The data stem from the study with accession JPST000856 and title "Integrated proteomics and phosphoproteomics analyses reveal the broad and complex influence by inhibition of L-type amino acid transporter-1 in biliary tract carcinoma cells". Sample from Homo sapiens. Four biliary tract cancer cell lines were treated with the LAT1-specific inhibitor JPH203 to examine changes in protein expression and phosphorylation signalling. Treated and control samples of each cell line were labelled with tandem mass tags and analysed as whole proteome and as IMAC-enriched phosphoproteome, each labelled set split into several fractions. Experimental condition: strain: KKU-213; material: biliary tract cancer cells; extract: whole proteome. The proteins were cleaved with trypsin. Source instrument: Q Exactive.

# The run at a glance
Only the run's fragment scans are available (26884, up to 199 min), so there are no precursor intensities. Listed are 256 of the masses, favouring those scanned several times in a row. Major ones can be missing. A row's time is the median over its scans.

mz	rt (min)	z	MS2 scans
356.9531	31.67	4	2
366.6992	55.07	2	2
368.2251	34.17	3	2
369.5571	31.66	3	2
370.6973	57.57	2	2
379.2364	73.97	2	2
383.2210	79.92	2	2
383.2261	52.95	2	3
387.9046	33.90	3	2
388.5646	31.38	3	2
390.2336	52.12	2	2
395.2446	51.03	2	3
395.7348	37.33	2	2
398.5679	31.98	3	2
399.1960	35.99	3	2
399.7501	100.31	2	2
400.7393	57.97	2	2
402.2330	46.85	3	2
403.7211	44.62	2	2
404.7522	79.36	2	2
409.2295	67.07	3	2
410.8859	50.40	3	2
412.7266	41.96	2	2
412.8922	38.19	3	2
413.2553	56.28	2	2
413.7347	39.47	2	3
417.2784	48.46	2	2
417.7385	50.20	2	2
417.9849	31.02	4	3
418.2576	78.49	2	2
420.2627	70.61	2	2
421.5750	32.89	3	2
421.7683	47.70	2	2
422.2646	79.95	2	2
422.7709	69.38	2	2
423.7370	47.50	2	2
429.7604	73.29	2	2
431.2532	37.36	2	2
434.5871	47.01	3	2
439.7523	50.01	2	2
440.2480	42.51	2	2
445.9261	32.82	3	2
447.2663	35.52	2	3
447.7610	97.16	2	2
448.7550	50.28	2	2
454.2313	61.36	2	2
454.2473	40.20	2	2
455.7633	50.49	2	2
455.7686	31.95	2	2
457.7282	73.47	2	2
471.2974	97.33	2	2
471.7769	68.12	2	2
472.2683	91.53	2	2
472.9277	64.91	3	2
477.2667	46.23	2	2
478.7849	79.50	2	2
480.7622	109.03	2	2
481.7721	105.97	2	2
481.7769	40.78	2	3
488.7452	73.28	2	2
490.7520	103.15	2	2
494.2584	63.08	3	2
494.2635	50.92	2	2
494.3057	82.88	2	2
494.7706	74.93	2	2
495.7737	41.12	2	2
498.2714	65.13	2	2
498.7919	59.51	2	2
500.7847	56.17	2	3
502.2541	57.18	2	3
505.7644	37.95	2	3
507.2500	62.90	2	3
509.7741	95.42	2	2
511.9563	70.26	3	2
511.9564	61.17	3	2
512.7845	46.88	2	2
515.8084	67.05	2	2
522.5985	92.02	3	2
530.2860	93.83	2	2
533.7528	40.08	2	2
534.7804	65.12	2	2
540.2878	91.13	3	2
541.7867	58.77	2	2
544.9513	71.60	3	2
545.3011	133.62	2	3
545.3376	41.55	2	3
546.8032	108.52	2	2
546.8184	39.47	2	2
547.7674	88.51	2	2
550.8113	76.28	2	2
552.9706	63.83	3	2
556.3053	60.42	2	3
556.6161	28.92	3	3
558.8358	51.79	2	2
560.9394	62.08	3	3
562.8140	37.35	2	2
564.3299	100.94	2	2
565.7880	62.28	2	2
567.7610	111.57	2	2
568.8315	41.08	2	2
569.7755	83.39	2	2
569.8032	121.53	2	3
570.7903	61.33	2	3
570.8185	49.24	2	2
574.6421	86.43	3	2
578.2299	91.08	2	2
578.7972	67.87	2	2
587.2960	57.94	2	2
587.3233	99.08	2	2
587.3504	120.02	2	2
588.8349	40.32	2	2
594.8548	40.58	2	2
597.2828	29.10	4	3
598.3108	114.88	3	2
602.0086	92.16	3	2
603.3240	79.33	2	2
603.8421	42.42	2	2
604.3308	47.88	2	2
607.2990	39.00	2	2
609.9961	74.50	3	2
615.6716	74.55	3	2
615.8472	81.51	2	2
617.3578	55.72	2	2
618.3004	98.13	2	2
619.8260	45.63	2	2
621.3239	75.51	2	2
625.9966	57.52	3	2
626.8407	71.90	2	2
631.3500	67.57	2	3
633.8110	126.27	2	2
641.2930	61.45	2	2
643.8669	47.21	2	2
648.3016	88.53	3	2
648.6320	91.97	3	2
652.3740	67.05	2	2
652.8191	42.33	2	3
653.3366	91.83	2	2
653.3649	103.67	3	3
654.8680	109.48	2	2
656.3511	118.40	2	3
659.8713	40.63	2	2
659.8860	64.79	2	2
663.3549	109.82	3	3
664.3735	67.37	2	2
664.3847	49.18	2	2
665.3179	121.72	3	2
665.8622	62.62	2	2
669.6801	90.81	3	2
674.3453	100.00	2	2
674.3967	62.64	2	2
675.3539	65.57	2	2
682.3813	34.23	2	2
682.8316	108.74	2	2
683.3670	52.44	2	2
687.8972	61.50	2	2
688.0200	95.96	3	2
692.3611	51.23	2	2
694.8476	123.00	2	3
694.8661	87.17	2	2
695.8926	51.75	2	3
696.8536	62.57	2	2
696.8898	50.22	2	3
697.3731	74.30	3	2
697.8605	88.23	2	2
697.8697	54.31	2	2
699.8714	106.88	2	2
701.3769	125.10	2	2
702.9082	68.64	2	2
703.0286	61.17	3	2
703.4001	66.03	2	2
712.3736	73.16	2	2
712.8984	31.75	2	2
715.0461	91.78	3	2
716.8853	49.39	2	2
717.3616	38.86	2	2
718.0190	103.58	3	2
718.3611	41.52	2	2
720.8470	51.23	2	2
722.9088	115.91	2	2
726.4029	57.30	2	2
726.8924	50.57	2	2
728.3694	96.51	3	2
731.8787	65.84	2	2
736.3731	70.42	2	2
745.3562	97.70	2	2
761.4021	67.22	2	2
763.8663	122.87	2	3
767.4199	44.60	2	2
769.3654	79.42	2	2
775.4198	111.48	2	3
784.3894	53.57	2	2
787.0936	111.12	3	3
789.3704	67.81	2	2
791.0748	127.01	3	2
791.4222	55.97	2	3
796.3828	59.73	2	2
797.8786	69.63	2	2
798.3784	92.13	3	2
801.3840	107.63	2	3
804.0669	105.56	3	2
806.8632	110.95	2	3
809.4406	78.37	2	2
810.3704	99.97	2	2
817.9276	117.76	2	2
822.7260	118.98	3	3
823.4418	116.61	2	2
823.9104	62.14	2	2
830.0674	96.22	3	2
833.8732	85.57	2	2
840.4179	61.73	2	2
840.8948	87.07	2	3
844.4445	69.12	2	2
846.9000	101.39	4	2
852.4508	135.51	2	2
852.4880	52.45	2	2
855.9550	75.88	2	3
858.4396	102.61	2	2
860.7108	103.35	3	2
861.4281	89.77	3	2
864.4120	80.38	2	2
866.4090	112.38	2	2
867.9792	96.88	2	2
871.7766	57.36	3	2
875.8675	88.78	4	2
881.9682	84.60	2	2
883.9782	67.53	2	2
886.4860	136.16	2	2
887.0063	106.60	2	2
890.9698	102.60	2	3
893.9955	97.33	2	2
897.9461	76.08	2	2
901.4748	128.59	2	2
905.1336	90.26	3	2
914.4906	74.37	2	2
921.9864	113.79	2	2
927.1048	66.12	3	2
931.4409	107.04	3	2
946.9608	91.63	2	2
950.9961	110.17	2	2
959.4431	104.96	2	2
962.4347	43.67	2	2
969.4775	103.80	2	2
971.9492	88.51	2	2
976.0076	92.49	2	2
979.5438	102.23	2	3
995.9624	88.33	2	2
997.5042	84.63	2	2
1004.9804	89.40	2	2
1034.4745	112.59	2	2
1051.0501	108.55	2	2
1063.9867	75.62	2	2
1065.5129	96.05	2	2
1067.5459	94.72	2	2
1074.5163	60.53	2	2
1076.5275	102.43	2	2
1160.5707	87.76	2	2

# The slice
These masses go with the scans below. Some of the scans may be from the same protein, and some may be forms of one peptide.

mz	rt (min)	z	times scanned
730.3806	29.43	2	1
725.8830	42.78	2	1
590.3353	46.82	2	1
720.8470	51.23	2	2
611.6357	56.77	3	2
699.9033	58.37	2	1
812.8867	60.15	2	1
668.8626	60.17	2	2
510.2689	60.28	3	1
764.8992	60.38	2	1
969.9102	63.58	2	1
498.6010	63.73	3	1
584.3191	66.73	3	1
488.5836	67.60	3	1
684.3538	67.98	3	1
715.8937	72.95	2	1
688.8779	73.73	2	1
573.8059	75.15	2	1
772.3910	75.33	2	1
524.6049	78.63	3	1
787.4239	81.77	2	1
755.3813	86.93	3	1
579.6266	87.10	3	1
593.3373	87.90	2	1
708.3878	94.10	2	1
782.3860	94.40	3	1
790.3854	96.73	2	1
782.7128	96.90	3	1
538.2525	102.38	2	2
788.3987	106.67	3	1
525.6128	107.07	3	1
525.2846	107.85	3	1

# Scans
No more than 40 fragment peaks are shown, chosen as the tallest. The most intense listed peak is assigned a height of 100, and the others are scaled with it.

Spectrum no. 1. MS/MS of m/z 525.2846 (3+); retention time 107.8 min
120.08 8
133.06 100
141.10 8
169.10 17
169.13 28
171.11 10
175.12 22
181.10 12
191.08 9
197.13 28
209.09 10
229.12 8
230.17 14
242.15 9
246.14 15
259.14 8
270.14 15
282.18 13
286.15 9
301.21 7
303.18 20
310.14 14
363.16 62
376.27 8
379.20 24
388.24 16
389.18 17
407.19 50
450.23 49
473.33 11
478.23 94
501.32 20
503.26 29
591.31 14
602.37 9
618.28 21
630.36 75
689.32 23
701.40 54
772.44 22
Putative peptide: [TMT6plex]-ASLEAAIADAEQR
Assignment confidence: 99%
From: Keratin, type II cytoskeletal 8 (KRT8, P05787) (or a close relative)
Ion assignments: 175.12: y1, 230.17: whole tag, 286.15: y2-NH3, 301.21: b1, 303.18: y2, 388.24: b2, 473.33: a3, 501.32: b3, 503.26: y4, 602.37: a4, 618.28: y5, 630.36: b4, 689.32: y6, 701.40: b5, 772.44: b6

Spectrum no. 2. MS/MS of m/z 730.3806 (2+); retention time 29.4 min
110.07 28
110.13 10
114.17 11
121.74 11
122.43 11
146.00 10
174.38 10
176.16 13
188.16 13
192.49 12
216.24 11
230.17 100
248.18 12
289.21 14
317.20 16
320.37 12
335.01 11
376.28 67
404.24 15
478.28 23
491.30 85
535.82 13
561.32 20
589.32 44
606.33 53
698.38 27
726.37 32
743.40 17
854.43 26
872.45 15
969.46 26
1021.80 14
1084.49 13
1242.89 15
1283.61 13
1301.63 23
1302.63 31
Putative peptide: [TMT6plex]-SSGQHQN[Deamidated]DK[TMT6plex]
Assignment confidence: 99%
From: Basigin (BSG, P35613)
Ion assignments: 110.07: imm. H, 230.17: whole tag, 289.21: a1, 317.20: b1, 376.28: y1, 404.24: b2, 491.30: y2, 561.32: a4, 589.32: b4, 606.33: y3, 698.38: a5, 726.37: b5, 854.43: b6, 969.46: b7, 1084.49: b8

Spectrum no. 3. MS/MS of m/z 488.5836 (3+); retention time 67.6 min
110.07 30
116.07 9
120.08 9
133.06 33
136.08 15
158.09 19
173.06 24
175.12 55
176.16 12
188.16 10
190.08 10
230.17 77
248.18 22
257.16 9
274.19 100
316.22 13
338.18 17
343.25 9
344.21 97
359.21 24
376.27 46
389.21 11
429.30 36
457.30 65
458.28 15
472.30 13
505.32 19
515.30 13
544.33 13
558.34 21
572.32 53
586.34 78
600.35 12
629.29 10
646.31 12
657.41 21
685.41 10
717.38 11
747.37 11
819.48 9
Putative peptide: [TMT6plex]-NIEMTQEDVR
Assignment confidence: 99%
From: U5 small nuclear ribonucleoprotein 200 kDa helicase (SNRNP200, O75643)
Ion assignments: 158.09: y1-NH3, 175.12: y1, 230.17: whole tag, 257.16: y2-NH3, 274.19: y2, 316.22: a1, 344.21: b1, 389.21: y3, 429.30: a2, 457.30: b2, 558.34: a3, 586.34: b3, 629.29: y5-NH3, 646.31: y5, 717.38: b4, 747.37: y6

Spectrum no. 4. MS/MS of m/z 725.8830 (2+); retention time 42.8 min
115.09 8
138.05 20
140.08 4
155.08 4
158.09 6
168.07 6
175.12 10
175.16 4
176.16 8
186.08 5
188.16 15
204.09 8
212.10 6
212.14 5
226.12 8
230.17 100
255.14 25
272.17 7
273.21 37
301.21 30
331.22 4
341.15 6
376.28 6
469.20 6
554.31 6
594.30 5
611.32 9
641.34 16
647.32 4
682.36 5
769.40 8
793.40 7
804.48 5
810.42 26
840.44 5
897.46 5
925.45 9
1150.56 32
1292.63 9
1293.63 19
Putative peptide: [TMT6plex]-APQDQAGPGGAPR
Assignment confidence: 99%
From: Putative lipid scramblase CLPTM1 (CLPTM1, O96005)
Ion assignments: 155.08: int. GP, 158.09: y1-NH3, 175.12: y1, 212.10: int. GPG, 226.12: int. PQ, 230.17: whole tag, 255.14: y2-NH3, 272.17: y2, 273.21: a1, 301.21: b1, 341.15: int. PQD, 469.20: int. PQDQ, 554.31: y6, 594.30: y7-NH3, 611.32: y7, 641.34: b4, 682.36: y8, 769.40: b5, 793.40: y9-NH3, 810.42: y9, 840.44: b6, 897.46: b7, 925.45: y10, 1150.56: y12

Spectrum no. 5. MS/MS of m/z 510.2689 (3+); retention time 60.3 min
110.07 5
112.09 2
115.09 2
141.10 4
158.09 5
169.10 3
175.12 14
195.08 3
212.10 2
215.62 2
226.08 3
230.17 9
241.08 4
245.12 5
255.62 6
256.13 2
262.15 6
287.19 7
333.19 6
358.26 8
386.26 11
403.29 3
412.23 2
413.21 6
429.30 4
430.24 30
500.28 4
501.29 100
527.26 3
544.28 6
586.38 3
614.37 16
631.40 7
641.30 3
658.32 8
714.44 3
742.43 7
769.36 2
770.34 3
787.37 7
Putative peptide: [TMT6plex]-GVDLQENNPASR
Assignment confidence: 99%
From: Ras-related protein Rab-5C (RAB5C, P51148)
Ion assignments: 112.09: imm. R-NH3, 141.10: int. PA-CO, 158.09: y1-NH3, 169.10: int. PA, 175.12: y1, 212.10: int. NP, 215.62: y4(2+), 230.17: whole tag, 245.12: y2-NH3, 256.13: int. PAS, 262.15: y2, 287.19: b1, 333.19: y3, 358.26: a2, 386.26: b2, 412.23: y4-H2O, 413.21: y4-NH3, 430.24: y4, 501.29: b3, 527.26: y5-NH3, 544.28: y5, 586.38: a4, 614.37: b4, 641.30: y6-NH3, 658.32: y6, 714.44: a5, 742.43: b5, 769.36: y7-H2O, 770.34: y7-NH3, 787.37: y7

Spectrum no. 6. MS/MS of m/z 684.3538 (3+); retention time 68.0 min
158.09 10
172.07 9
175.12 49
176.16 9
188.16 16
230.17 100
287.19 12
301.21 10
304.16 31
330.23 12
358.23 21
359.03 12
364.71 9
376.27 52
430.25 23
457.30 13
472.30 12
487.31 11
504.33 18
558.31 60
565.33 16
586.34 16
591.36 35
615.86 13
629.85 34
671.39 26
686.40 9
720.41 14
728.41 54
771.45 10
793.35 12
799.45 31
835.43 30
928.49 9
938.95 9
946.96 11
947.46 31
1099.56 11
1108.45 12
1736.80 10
Putative peptide: [TMT6plex]-GAVEK[TMT6plex]GEELSC[Carbamidomethyl]EER
Assignment confidence: 99%
From: 14-3-3 protein sigma (SFN, P31947)
Ion assignments: 158.09: y1-NH3, 175.12: y1, 230.17: whole tag, 287.19: b1, 304.16: y2, 330.23: a2, 358.23: b2, 457.30: b3, 472.30: b5(2+), 565.33: b7(2+), 586.34: b4, 629.85: b8(2+), 686.40: b9(2+), 793.35: y6, 1108.45: y9

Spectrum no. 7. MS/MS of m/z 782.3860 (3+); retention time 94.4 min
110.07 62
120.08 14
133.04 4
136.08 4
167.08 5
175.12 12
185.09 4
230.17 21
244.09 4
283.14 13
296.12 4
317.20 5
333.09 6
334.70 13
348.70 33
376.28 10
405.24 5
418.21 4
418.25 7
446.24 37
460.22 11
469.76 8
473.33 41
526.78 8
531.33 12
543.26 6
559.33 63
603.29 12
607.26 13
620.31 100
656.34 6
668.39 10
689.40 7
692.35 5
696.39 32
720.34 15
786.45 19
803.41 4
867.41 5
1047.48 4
Putative peptide: [TMT6plex]-SELHIENLNMEADPGQYR
Assignment confidence: 99%
From: Basigin (BSG, P35613)
Ion assignments: 110.07: imm. H, 136.08: imm. Y, 175.12: y1, 230.17: whole tag, 244.09: int. EN, 283.14: int. PGQ, 317.20: b1, 348.70: b4(2+), 405.24: b5(2+), 418.25: a2, 446.24: b2, 469.76: b6(2+), 526.78: b7(2+), 531.33: a3, 559.33: b3, 603.29: y5-NH3, 620.31: y5, 668.39: a4, 696.39: b4

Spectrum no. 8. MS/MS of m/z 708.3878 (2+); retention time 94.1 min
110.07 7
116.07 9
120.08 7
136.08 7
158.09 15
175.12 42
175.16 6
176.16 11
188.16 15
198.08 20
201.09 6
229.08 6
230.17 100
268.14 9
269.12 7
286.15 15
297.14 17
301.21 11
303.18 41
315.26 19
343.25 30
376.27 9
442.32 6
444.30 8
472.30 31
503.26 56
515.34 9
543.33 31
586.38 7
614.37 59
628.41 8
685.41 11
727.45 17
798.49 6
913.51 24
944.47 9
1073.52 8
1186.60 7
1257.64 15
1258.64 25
Compared with scan 1, this peptide measures about 158.07 Da lighter. Recurring here: scan 1's y1, y2 and y4. Moved by the same mass: that scan's b3 to 343.25 (b1 here), b4 to 472.30 (b2 here), b5 to 543.33 (b3 here), b6 to 614.37 (b4 here).
Putative peptide: [TMT6plex]-LEAAIADAEQR
Assignment confidence: 99%
From: Keratin, type II cytoskeletal 8 (KRT8, P05787) (or a close relative)
Ion assignments: 158.09: y1-NH3, 175.12: y1, 201.09: int. EA, 230.17: whole tag, 286.15: y2-NH3, 303.18: y2, 315.26: a1, 343.25: b1, 444.30: a2, 472.30: b2, 503.26: y4, 515.34: a3, 543.33: b3, 586.38: a4, 614.37: b4, 727.45: b5, 798.49: b6, 913.51: b7, 944.47: y9, 1073.52: y10

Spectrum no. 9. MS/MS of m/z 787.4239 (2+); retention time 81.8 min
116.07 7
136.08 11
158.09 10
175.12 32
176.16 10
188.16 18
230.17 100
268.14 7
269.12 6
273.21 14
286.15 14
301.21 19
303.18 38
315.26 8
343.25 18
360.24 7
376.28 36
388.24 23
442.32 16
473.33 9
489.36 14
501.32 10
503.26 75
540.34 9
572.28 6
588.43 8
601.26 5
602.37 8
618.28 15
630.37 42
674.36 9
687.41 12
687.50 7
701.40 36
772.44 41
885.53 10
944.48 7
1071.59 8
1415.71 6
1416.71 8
The same neutral mass as scan 1, in a different charge state, but 26 min earlier. Shared peaks include that scan's b3, b4, b5, b6, y1, y2, y4 and y5.
Putative peptide: [TMT6plex]-ASLEAAIADAEQR
Assignment confidence: 99%
From: Keratin, type II cytoskeletal 8 (KRT8, P05787) (or a close relative)
Ion assignments: 158.09: y1-NH3, 175.12: y1, 230.17: whole tag, 273.21: a1, 286.15: y2-NH3, 301.21: b1, 303.18: y2, 360.24: a2, 388.24: b2, 473.33: a3, 501.32: b3, 503.26: y4, 601.26: y5-NH3, 602.37: a4, 618.28: y5, 630.37: b4, 701.40: b5, 772.44: b6, 885.53: b7, 944.48: y9, 1071.59: b9

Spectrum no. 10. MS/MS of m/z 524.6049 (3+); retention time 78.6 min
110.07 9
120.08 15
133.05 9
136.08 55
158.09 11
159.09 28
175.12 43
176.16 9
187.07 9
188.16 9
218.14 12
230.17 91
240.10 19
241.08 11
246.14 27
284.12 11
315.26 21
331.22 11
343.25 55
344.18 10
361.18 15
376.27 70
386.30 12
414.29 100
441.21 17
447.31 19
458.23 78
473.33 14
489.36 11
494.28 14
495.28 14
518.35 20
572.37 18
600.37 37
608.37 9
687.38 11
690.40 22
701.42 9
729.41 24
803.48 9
Putative peptide: [TMT6plex]-LAWEQQEPGER
Assignment confidence: 99%
From: Ribosome biogenesis protein BOP1 (BOP1, Q14137)
Ion assignments: 158.09: y1-NH3, 159.09: imm. W, 175.12: y1, 187.07: int. GE, 230.17: whole tag, 284.12: int. EPG, 315.26: a1, 343.25: b1, 361.18: y3, 386.30: a2, 414.29: b2, 441.21: y4-NH3, 458.23: y4, 572.37: a3, 600.37: b3, 701.42: a4, 729.41: b4

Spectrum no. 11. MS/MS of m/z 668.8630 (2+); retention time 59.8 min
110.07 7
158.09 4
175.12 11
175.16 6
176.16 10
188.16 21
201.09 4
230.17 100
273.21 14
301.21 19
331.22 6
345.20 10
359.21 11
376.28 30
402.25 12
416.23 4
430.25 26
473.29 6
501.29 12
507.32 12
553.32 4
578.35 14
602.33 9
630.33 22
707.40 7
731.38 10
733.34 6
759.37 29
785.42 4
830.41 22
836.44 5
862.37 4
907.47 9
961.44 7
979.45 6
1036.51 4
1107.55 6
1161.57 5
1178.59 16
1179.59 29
Putative peptide: [TMT6plex]-AEAEEAMK[TMT6plex]
Assignment confidence: 99%
From: Laminin subunit gamma-2 (LAMC2, Q13753)
Ion assignments: 201.09: int. EA, 230.17: whole tag, 273.21: a1, 301.21: b1, 345.20: y4-H2O(2+), 376.28: y1, 402.25: a2, 430.25: b2, 473.29: a3, 501.29: b3, 507.32: y2, 578.35: y3, 602.33: a4, 630.33: b4, 707.40: y4, 731.38: a5, 759.37: b5, 830.41: b6, 836.44: y5, 907.47: y6, 961.44: b7, 1036.51: y7

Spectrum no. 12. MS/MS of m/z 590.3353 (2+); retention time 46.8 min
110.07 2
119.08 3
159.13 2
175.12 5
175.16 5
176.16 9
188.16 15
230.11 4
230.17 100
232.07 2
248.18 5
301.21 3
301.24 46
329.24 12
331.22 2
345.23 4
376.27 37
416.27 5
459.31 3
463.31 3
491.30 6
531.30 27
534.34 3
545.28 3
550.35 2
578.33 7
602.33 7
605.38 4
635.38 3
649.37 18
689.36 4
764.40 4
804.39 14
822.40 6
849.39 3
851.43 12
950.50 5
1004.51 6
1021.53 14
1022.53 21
Putative peptide: [TMT6plex]-VSDASDK[TMT6plex]
Assignment confidence: 99%
From: Laminin subunit gamma-2 (LAMC2, Q13753)
Ion assignments: 230.17: whole tag, 301.24: a1, 329.24: b1, 376.27: y1, 416.27: b2, 491.30: y2, 531.30: b3, 578.33: y3, 602.33: b4, 649.37: y4, 689.36: b5, 764.40: y5, 804.39: b6, 851.43: y6

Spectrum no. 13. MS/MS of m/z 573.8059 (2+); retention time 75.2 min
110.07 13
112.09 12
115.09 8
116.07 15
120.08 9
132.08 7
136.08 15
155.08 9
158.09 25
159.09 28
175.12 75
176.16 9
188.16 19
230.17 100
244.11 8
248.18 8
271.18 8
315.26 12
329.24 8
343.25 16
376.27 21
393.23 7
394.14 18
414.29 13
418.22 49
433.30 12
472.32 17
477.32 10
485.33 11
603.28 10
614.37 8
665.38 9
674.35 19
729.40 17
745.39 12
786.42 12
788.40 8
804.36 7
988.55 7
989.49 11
Putative peptide: [TMT6plex]-LAAEDGWR
Assignment confidence: 90%
From: Coronin-2A (CORO2A, Q92828)
Ion assignments: 112.09: imm. R-NH3, 158.09: y1-NH3, 159.09: imm. W, 175.12: y1, 230.17: whole tag, 315.26: a1, 343.25: b1, 414.29: b2, 418.22: y3, 485.33: b3, 614.37: b4, 729.40: b5, 786.42: b6, 804.36: y7

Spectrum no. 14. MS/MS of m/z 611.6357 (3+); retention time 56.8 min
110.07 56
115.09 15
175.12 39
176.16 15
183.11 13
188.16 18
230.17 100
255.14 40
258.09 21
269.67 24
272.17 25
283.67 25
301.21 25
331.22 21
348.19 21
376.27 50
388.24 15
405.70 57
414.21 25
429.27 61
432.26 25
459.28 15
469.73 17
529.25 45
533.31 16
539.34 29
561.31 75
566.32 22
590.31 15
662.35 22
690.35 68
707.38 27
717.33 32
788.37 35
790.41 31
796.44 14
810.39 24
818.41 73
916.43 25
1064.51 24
Putative peptide: [TMT6plex]-TTEEQVQASTPC[Carbamidomethyl]PR
Assignment confidence: 99%
From: Ribosome biogenesis protein BOP1 (BOP1, Q14137)
Ion assignments: 175.12: y1, 230.17: whole tag, 255.14: y2-NH3, 272.17: y2, 331.22: b1, 432.26: b2, 529.25: y4, 533.31: a3, 561.31: b3, 662.35: a4, 690.35: b4, 717.33: y6, 788.37: y7, 790.41: a5, 818.41: b5, 916.43: y8

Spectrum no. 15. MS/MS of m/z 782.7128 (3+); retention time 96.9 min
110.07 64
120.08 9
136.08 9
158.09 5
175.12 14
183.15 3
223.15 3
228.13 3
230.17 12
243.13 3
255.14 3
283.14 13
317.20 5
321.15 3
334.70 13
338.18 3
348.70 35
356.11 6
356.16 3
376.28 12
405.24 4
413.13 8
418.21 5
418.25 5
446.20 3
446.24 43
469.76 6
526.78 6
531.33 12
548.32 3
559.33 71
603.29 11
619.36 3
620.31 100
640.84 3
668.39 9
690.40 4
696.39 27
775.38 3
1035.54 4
Compared with scan 7, the neutral mass is about 0.98 Da heavier. Shared peaks include that scan's b3, b4, b4(2+), b5(2+), b6(2+), b7(2+), y1 and y5.
Putative peptide: [TMT6plex]-SELHIENLN[Deamidated]MEADPGQYR
Assignment confidence: 80%
Lower-ranked matches: [TMT6plex]-SELHIEN[Deamidated]LNMEADPGQYR (10%)
From: Basigin (BSG, P35613)
Ion assignments, taking the likeliest candidate: 110.07: imm. H, 136.08: imm. Y, 158.09: y1-NH3, 175.12: y1, 228.13: int. NL, 230.17: whole tag, 243.13: int. EL, 283.14: int. PGQ, 317.20: b1, 321.15: y2-NH3, 338.18: y2, 348.70: b4(2+), 405.24: b5(2+), 418.25: a2, 446.20: int. PGQY, 446.24: b2, 469.76: b6(2+), 526.78: b7(2+), 531.33: a3, 559.33: b3, 603.29: y5-NH3, 620.31: y5, 640.84: b9(2+), 668.39: a4, 696.39: b4

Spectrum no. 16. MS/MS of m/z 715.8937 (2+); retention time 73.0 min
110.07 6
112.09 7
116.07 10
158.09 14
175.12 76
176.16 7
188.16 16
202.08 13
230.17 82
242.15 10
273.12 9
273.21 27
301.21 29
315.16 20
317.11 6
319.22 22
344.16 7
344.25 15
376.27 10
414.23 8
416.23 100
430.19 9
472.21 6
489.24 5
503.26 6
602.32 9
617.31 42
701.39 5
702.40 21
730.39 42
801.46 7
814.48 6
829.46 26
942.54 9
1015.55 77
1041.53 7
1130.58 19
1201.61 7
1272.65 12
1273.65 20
Putative peptide: [TMT6plex]-AN[Deamidated]SNLVLQADR
Assignment confidence: 99%
From: U5 small nuclear ribonucleoprotein 200 kDa helicase (SNRNP200, O75643)
Ion assignments: 112.09: imm. R-NH3, 158.09: y1-NH3, 175.12: y1, 202.08: int. SN, 230.17: whole tag, 242.15: int. LQ, 273.12: y2-NH3, 273.21: a1, 301.21: b1, 315.16: int. SNL, 317.11: int. N[Deamidated]SN, 344.16: y3-NH3, 414.23: int. SNLV, 416.23: b2, 430.19: int. N[Deamidated]SNL, 472.21: y4-NH3, 489.24: y4, 503.26: b3, 602.32: y5, 617.31: b4, 701.39: y6, 702.40: a5, 730.39: b5, 801.46: a6, 814.48: y7, 829.46: b6, 942.54: b7, 1015.55: y9, 1130.58: y10

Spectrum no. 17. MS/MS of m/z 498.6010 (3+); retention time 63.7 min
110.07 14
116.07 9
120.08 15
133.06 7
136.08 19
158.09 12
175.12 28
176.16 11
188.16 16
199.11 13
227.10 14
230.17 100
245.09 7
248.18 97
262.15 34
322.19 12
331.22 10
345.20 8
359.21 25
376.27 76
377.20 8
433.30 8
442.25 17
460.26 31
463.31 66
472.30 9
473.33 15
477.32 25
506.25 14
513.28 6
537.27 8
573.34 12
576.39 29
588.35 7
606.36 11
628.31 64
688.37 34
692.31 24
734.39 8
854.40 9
Putative peptide: [TMT6plex]-M[Oxidation]EADPELSK[TMT6plex]
Assignment confidence: 99%
From: U5 small nuclear ribonucleoprotein 200 kDa helicase (SNRNP200, O75643)
Ion assignments: 230.17: whole tag, 376.27: y1, 377.20: b1, 442.25: b2-CH4SO, 463.31: y2, 506.25: b2, 513.28: b3-CH4SO, 576.39: y3, 628.31: b4-CH4SO, 692.31: b4, 854.40: b6-CH4SO

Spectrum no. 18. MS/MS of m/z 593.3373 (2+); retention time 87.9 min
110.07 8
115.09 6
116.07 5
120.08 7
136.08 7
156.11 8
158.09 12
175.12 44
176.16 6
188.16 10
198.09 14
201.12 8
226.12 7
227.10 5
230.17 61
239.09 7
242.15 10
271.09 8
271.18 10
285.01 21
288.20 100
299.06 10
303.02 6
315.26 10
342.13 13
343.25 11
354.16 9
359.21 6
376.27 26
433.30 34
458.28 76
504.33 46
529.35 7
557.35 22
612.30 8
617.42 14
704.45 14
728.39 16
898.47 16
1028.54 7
Putative peptide: [TMT6plex]-LDVPEDLR
Assignment confidence: 99%
From: Fragile X messenger ribonucleoprotein 1 (FMR1, Q06787)
Ion assignments: 158.09: y1-NH3, 175.12: y1, 227.10: int. PE, 230.17: whole tag, 271.18: y2-NH3, 288.20: y2, 315.26: a1, 342.13: int. PED, 343.25: b1, 458.28: b2, 529.35: a3, 557.35: b3, 612.30: y5-NH3, 728.39: y6, 898.47: b6

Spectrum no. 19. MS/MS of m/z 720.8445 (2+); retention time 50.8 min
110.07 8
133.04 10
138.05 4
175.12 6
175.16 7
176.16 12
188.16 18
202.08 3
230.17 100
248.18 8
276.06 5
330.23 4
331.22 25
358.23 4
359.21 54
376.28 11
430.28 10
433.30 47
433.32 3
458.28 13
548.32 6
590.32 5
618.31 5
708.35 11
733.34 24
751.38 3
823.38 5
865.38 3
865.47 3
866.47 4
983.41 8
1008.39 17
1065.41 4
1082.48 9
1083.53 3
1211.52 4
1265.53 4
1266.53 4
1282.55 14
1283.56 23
Putative peptide: [TMT6plex]-EVC[Carbamidomethyl]DC[Carbamidomethyl]N[Deamidated]GK[TMT6plex]
Assignment confidence: 99%
From: Laminin subunit gamma-2 (LAMC2, Q13753)
Ion assignments: 133.04: imm. C(cam), 230.17: whole tag, 276.06: int. C[Carbamidomethyl]D, 331.22: a1, 359.21: b1, 376.28: y1, 430.28: a2, 433.30: y2, 458.28: b2, 548.32: y3, 590.32: a3, 618.31: b3, 708.35: y4, 733.34: b4, 823.38: y5, 983.41: y6, 1008.39: b6, 1065.41: b7, 1082.48: y7

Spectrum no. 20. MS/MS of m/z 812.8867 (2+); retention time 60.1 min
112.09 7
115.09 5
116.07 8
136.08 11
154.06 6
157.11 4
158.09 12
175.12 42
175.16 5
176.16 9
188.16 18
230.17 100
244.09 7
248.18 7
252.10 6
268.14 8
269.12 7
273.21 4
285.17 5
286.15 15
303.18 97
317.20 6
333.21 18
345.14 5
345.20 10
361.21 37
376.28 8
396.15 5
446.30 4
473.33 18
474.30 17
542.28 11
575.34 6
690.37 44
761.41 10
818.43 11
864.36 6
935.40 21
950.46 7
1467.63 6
Putative peptide: [TMT6plex]-MLTDAGC[Carbamidomethyl]TQDQR
Assignment confidence: 99%
From: Laminin subunit gamma-2 (LAMC2, Q13753)
Ion assignments: 112.09: imm. R-NH3, 157.11: y1-H2O, 158.09: y1-NH3, 175.12: y1, 230.17: whole tag, 244.09: int. QD, 285.17: y2-H2O, 286.15: y2-NH3, 303.18: y2, 333.21: a1, 345.14: int. TQD, 361.21: b1, 446.30: a2, 474.30: b2, 575.34: b3, 690.37: b4, 761.41: b5, 818.43: b6, 864.36: y7, 935.40: y8

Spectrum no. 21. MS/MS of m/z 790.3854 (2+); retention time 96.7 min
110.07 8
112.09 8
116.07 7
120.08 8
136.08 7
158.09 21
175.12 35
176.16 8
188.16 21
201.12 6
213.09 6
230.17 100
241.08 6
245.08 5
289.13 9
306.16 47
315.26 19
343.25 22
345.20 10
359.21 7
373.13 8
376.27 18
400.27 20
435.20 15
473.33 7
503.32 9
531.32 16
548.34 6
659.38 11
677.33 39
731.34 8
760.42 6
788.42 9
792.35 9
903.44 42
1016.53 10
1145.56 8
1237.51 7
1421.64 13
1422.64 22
Putative peptide: [TMT6plex]-LGMQEDLEEMR
Assignment confidence: 99%
From: Protein SPT2 homolog (SPTY2D1, Q68D10)
Ion assignments: 112.09: imm. R-NH3, 158.09: y1-NH3, 175.12: y1, 230.17: whole tag, 245.08: int. ED, 289.13: y2-NH3, 306.16: y2, 315.26: a1, 343.25: b1, 373.13: int. QED, 400.27: b2, 435.20: y3, 503.32: a3, 531.32: b3, 659.38: b4, 677.33: y5, 760.42: a5, 788.42: b5, 792.35: y6, 903.44: b6, 1016.53: b7, 1145.56: b8, 1237.51: y10

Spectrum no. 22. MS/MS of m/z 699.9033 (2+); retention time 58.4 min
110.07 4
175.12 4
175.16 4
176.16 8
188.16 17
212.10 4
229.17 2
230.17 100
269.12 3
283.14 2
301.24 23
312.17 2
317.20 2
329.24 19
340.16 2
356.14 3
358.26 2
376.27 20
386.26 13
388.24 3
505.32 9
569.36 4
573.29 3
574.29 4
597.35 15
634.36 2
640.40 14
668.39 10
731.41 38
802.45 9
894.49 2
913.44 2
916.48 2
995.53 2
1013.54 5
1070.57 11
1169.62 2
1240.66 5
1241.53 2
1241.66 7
Putative peptide: [TMT6plex]-VGPNAPEEK[TMT6plex]
Assignment confidence: 99%
From: Fragile X messenger ribonucleoprotein 1 (FMR1, Q06787)
Ion assignments: 212.10: int. PN, 230.17: whole tag, 269.12: int. GPN, 283.14: int. PNA, 301.24: a1, 329.24: b1, 340.16: int. GPNA, 356.14: int. PEE, 358.26: a2, 376.27: y1, 386.26: b2, 505.32: y2, 569.36: a4, 597.35: b4, 634.36: y3, 640.40: a5, 668.39: b5, 731.41: y4, 802.45: y5, 894.49: b7, 916.48: y6, 995.53: y7-H2O, 1013.54: y7, 1070.57: y8

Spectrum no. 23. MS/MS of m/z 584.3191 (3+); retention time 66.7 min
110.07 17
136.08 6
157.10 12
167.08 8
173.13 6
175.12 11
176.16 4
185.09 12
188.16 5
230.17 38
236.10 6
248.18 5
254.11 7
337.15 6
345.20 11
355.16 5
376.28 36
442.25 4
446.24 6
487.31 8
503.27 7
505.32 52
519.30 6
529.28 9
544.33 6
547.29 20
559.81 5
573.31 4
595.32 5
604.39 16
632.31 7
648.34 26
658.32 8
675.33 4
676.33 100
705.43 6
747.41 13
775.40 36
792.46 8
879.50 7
Putative peptide: [TMT6plex]-DTTEVPSSTVEK[TMT6plex]
Assignment confidence: 99%
From: Transcription intermediary factor 1-alpha (TRIM24, O15164)
Ion assignments: 157.10: int. PS-CO, 167.08: int. PS-H2O, 185.09: int. PS, 230.17: whole tag, 345.20: b1, 376.28: y1, 446.24: b2, 487.31: y2-H2O, 505.32: y2, 519.30: a3, 529.28: b3-H2O, 547.29: b3, 604.39: y3, 648.34: a4, 658.32: b4-H2O, 676.33: b4, 705.43: y4, 747.41: a5, 775.40: b5, 792.46: y5, 879.50: y6

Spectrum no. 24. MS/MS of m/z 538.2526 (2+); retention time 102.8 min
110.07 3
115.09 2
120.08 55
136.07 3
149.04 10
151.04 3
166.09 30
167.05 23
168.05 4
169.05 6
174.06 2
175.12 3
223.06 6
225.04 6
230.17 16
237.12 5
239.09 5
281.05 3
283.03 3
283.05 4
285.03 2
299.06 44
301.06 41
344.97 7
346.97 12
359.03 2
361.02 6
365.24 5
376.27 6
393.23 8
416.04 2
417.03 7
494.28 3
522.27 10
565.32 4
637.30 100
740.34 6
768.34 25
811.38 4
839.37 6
Putative peptide: [TMT6plex]-YEDMAAF
Assignment confidence: 98%
From: 14-3-3 protein sigma (SFN, P31947)
Ion assignments: 120.08: imm. F, 136.07: imm. Y, 166.09: y1, 230.17: whole tag, 237.12: y2, 365.24: a1, 393.23: b1, 494.28: a2, 522.27: b2, 637.30: b3, 740.34: a4, 768.34: b4, 811.38: a5, 839.37: b5

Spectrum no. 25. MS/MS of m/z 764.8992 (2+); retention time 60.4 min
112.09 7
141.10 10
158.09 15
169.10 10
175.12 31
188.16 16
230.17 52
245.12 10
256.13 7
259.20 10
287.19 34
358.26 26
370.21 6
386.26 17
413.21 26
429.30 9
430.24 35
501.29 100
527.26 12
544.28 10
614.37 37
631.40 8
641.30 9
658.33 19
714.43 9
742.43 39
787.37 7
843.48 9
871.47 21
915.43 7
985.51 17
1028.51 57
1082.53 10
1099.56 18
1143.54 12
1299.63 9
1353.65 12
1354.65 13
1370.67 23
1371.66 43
The same neutral mass as scan 5, in a different charge state and at about the same time. Shared peaks include that scan's b3, b4, b5, y1, y4, y5, y6 and y7.
Putative peptide: [TMT6plex]-GVDLQENNPASR
Assignment confidence: 99%
From: Ras-related protein Rab-5C (RAB5C, P51148)
Ion assignments: 112.09: imm. R-NH3, 141.10: int. PA-CO, 158.09: y1-NH3, 169.10: int. PA, 175.12: y1, 230.17: whole tag, 245.12: y2-NH3, 256.13: int. PAS, 259.20: a1, 287.19: b1, 358.26: a2, 386.26: b2, 413.21: y4-NH3, 430.24: y4, 501.29: b3, 527.26: y5-NH3, 544.28: y5, 614.37: b4, 641.30: y6-NH3, 658.33: y6, 714.43: a5, 742.43: b5, 787.37: y7, 843.48: a6, 871.47: b6, 915.43: y8, 985.51: b7, 1028.51: y9, 1082.53: b8-NH3, 1099.56: b8, 1143.54: y10

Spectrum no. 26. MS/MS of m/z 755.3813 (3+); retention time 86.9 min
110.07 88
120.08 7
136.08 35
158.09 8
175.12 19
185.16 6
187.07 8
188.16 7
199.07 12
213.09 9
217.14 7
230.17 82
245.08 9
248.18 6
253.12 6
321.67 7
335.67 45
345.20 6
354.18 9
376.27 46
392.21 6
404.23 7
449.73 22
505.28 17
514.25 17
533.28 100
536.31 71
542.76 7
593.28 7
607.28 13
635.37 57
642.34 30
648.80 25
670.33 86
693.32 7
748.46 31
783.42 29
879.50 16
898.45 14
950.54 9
Putative peptide: [TMT6plex]-SSEHIN[Deamidated]EGETAMLVC[Carbamidomethyl]K[TMT6plex]
Assignment confidence: 99%
From: Basigin (BSG, P35613)
Ion assignments: 110.07: imm. H, 187.07: int. EG, 230.17: whole tag, 245.08: int. N[Deamidated]E, 335.67: b4(2+), 376.27: y1, 392.21: b5(2+), 404.23: b2, 449.73: b6(2+), 505.28: a3, 514.25: b7(2+), 533.28: b3, 536.31: y2, 542.76: b8(2+), 607.28: b9(2+), 635.37: y3, 642.34: a4, 648.80: b10-H2O(2+), 670.33: b4, 693.32: b11(2+), 748.46: y4, 783.42: b5, 879.50: y5, 898.45: b6, 950.54: y6

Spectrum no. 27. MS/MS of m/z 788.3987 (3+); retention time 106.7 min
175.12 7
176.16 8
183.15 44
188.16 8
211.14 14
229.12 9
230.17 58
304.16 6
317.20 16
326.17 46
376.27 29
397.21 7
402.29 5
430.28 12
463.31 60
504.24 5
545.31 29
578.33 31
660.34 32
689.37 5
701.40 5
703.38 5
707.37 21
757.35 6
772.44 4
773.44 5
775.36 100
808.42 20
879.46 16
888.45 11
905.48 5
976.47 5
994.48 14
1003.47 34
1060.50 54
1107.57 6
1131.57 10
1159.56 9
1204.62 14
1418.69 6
Putative peptide: [TMT6plex]-SLDDDLDGVPLDATEDSK[TMT6plex]
Assignment confidence: 99%
From: U2 snRNP-associated SURP motif-containing protein (U2SURP, O15042)
Ion assignments: 183.15: int. PL-CO, 211.14: int. PL, 229.12: int. LD, 230.17: whole tag, 317.20: b1, 326.17: int. PLD, 376.27: y1, 397.21: int. PLDA, 402.29: a2, 430.28: b2, 463.31: y2, 545.31: b3, 578.33: y3, 660.34: b4, 689.37: y4-H2O, 707.37: y4, 757.35: b5-H2O, 775.36: b5, 808.42: y5, 879.46: y6, 888.45: b6, 976.47: y7-H2O, 994.48: y7, 1003.47: b7, 1060.50: b8, 1107.57: y8, 1131.57: a9, 1159.56: b9, 1204.62: y9

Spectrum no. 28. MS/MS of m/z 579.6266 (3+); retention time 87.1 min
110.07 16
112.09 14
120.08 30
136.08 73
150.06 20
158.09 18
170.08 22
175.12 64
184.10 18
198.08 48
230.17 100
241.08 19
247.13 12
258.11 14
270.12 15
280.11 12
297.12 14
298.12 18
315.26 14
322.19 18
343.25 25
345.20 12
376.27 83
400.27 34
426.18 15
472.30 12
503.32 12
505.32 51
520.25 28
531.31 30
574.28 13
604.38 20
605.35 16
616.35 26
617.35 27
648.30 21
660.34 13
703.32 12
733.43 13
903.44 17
Putative peptide: [TMT6plex]-LGMQEDLEEMRR as its M+1 isotope
Assignment confidence: 70%
Lower-ranked matches: anything else (30%)
From: Protein SPT2 homolog (SPTY2D1, Q68D10), if the peptide is right
Ion assignments: 112.09: imm. R-NH3, 158.09: y1-NH3, 175.12: y1, 230.17: whole tag, 315.26: a1, 343.25: b1, 400.27: b2, 503.32: a3, 531.31: b3, 574.28: y4-NH3, 703.32: y5-NH3, 903.44: b6

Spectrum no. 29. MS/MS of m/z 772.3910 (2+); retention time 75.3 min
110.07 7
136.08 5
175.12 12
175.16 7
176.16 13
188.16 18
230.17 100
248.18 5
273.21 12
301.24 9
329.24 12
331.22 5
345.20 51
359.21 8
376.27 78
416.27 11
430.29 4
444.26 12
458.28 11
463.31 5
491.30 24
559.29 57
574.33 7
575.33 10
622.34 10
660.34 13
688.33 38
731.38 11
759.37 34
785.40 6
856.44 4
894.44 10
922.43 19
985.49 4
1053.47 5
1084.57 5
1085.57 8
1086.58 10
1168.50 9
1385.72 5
Putative peptide: [TMT6plex]-DVDEAYMN[Deamidated]K[TMT6plex]
Assignment confidence: 99%
From: Keratin, type II cytoskeletal 8 (KRT8, P05787) (or a close relative)
Ion assignments: 136.08: imm. Y, 230.17: whole tag, 345.20: b1, 376.27: y1, 416.27: a2, 444.26: b2, 491.30: y2, 559.29: b3, 622.34: y3, 660.34: a4, 688.33: b4, 731.38: a5, 759.37: b5, 785.40: y4, 856.44: y5, 894.44: a6, 922.43: b6, 985.49: y6, 1053.47: b7, 1168.50: b8

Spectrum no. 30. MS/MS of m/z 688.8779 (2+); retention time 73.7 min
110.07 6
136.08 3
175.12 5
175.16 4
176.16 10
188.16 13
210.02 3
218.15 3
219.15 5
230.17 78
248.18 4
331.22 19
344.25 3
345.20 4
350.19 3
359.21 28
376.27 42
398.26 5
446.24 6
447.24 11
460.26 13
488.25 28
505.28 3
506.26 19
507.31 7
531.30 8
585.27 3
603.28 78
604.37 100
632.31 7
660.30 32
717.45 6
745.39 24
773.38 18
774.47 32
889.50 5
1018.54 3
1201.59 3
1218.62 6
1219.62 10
Putative peptide: [TMT6plex]-EEN[Deamidated]GIPMK[TMT6plex]
Assignment confidence: 99%
From: Inorganic pyrophosphatase 2, mitochondrial (PPA2, Q9H2U2)
Ion assignments: 230.17: whole tag, 331.22: a1, 359.21: b1, 376.27: y1, 460.26: a2, 488.25: b2, 507.31: y2, 585.27: b3-H2O, 603.28: b3, 604.37: y3, 632.31: a4, 660.30: b4, 717.45: y4, 745.39: a5, 773.38: b5, 774.47: y5, 889.50: y6, 1018.54: y7

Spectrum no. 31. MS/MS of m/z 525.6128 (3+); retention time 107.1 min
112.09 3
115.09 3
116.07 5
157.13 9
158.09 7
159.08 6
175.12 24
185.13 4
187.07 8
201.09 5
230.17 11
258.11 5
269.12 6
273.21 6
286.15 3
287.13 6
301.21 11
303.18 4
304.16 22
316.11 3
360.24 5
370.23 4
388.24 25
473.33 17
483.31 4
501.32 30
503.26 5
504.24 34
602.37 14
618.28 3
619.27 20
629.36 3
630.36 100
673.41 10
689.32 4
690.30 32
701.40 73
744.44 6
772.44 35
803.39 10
Relative to scan 9, this peptide measures about 0.98 Da heavier. The peaks in common include scan 9's b1, b2, b3, b4, b5, b6 and y1. Shifted by that mass: scan 9's y2 to 304.16, y4 to 504.24, y5 to 619.27.
Putative peptide: [TMT6plex]-ASLEAAIADAEQ[Deamidated]R
Assignment confidence: 98%
From: Keratin, type II cytoskeletal 8 (KRT8, P05787) (or a close relative)
Ion assignments: 112.09: imm. R-NH3, 157.13: int. AI-CO, 158.09: y1-NH3, 159.08: int. AD-CO, 175.12: y1, 185.13: int. AI, 187.07: int. AD, 201.09: int. EA, 230.17: whole tag, 258.11: int. ADA, 273.21: a1, 286.15: y2-H2O, 287.13: y2-NH3, 301.21: b1, 304.16: y2, 316.11: int. DAE, 360.24: a2, 370.23: b2-H2O, 388.24: b2, 473.33: a3, 483.31: b3-H2O, 501.32: b3, 504.24: y4, 602.37: a4, 619.27: y5, 630.36: b4, 673.41: a5, 690.30: y6, 701.40: b5, 744.44: a6, 772.44: b6, 803.39: y7

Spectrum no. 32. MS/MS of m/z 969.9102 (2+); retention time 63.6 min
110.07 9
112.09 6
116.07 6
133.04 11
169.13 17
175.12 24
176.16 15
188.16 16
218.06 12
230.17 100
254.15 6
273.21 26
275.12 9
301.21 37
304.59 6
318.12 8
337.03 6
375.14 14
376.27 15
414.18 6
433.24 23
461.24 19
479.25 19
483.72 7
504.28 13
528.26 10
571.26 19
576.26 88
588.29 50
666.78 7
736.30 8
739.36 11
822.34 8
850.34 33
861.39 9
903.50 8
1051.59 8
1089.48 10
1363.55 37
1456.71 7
Putative peptide: [TMT6plex]-AC[Carbamidomethyl]N[Deamidated]C[Carbamidomethyl]NPMGSEPVGC[Carbamidomethyl]R
Assignment confidence: 99%
From: Laminin subunit gamma-2 (LAMC2, Q13753)
Ion assignments: 112.09: imm. R-NH3, 133.04: imm. C(cam), 175.12: y1, 218.06: int. GC[Carbamidomethyl], 230.17: whole tag, 254.15: int. PVG, 273.21: a1, 301.21: b1, 318.12: y2-NH3, 375.14: y3-NH3, 414.18: int. PVGC[Carbamidomethyl], 433.24: a2, 461.24: b2, 571.26: y5-NH3, 576.26: b3, 588.29: y5, 736.30: b4, 822.34: a5, 850.34: b5, 861.39: y8, 1089.48: y10, 1363.55: y12

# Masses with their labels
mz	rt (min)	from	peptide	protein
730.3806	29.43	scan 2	[TMT6plex]-SSGQHQN[Deamidated]DK[TMT6plex]	BSG
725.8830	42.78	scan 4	[TMT6plex]-APQDQAGPGGAPR	CLPTM1
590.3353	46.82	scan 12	[TMT6plex]-VSDASDK[TMT6plex]	LAMC2
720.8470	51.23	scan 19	[TMT6plex]-EVC[Carbamidomethyl]DC[Carbamidomethyl]N[Deamidated]GK[TMT6plex]	LAMC2
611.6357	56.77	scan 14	[TMT6plex]-TTEEQVQASTPC[Carbamidomethyl]PR	BOP1
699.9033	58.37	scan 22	[TMT6plex]-VGPNAPEEK[TMT6plex]	FMR1
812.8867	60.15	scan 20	[TMT6plex]-MLTDAGC[Carbamidomethyl]TQDQR	LAMC2
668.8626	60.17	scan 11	[TMT6plex]-AEAEEAMK[TMT6plex]	LAMC2
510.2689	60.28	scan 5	[TMT6plex]-GVDLQENNPASR	RAB5C
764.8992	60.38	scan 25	[TMT6plex]-GVDLQENNPASR	RAB5C
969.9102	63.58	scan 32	[TMT6plex]-AC[Carbamidomethyl]N[Deamidated]C[Carbamidomethyl]NPMGSEPVGC[Carbamidomethyl]R	LAMC2
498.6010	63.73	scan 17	[TMT6plex]-M[Oxidation]EADPELSK[TMT6plex]	SNRNP200
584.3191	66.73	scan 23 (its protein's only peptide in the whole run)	[TMT6plex]-DTTEVPSSTVEK[TMT6plex]	TRIM24 (rests on one peptide)
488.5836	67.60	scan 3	[TMT6plex]-NIEMTQEDVR	SNRNP200
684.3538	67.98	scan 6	[TMT6plex]-GAVEK[TMT6plex]GEELSC[Carbamidomethyl]EER	SFN
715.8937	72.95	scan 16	[TMT6plex]-AN[Deamidated]SNLVLQADR	SNRNP200
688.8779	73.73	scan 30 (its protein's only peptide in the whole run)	[TMT6plex]-EEN[Deamidated]GIPMK[TMT6plex]	PPA2 (rests on one peptide)
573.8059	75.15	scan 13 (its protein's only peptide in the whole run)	[TMT6plex]-LAAEDGWR	CORO2A (rests on one peptide)
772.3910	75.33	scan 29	[TMT6plex]-DVDEAYMN[Deamidated]K[TMT6plex]	KRT8 (or a close relative)
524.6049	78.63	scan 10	[TMT6plex]-LAWEQQEPGER	BOP1
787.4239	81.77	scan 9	[TMT6plex]-ASLEAAIADAEQR	KRT8 (or a close relative)
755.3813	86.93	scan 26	[TMT6plex]-SSEHIN[Deamidated]EGETAMLVC[Carbamidomethyl]K[TMT6plex]	BSG
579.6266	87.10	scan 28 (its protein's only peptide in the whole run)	[TMT6plex]-LGMQEDLEEMRR as its M+1 isotope (uncertain)	SPTY2D1, if the peptide is right (rests on one peptide)
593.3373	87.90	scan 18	[TMT6plex]-LDVPEDLR	FMR1
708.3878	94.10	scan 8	[TMT6plex]-LEAAIADAEQR	KRT8 (or a close relative)
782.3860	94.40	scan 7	[TMT6plex]-SELHIENLNMEADPGQYR	BSG
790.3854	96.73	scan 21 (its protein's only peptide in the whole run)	[TMT6plex]-LGMQEDLEEMR	SPTY2D1 (rests on one peptide)
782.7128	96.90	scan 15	[TMT6plex]-SELHIENLN[Deamidated]MEADPGQYR (site uncertain)	BSG
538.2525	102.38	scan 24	[TMT6plex]-YEDMAAF	SFN
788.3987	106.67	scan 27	[TMT6plex]-SLDDDLDGVPLDATEDSK[TMT6plex]	U2SURP
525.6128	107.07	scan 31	[TMT6plex]-ASLEAAIADAEQ[Deamidated]R	KRT8 (or a close relative)
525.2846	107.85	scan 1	[TMT6plex]-ASLEAAIADAEQR	KRT8 (or a close relative)

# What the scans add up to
- Scans 1, 8, 9, 29 and 31: 3 peptides of Keratin, type II cytoskeletal 8 (KRT8, P05787). These scans cover residues 199-207 and 329-341 of its 483 residues.
- Scans 2, 7, 15 and 26: 3 peptides of Basigin (BSG, P35613). These scans cover residues 228-243, 283-300 and 367-375 of its 385 residues.
- Scans 3, 16 and 17: 3 peptides of U5 small nuclear ribonucleoprotein 200 kDa helicase (SNRNP200, O75643). These scans cover residues 15-25, 350-358 and 638-647 of its 2136 residues.
- Scans 6 and 24: 2 peptides of 14-3-3 protein sigma (SFN, P31947). These scans cover residues 19-25 and 28-41 of its 248 residues.
- Scans 10 and 14: 2 peptides of Ribosome biogenesis protein BOP1 (BOP1, Q14137). These scans cover residues 97-110 and 328-338 of its 746 residues.
- Scans 11, 12, 19, 20 and 32: 5 peptides of Laminin subunit gamma-2 (LAMC2, Q13753). These scans cover residues 26-33, 122-133, 572-586, 967-974 and 983-989 of its 1193 residues.
- Scans 18 and 22: 2 peptides of Fragile X messenger ribonucleoprotein 1 (FMR1, Q06787). These scans cover residues 131-138 and 345-353 of its 632 residues.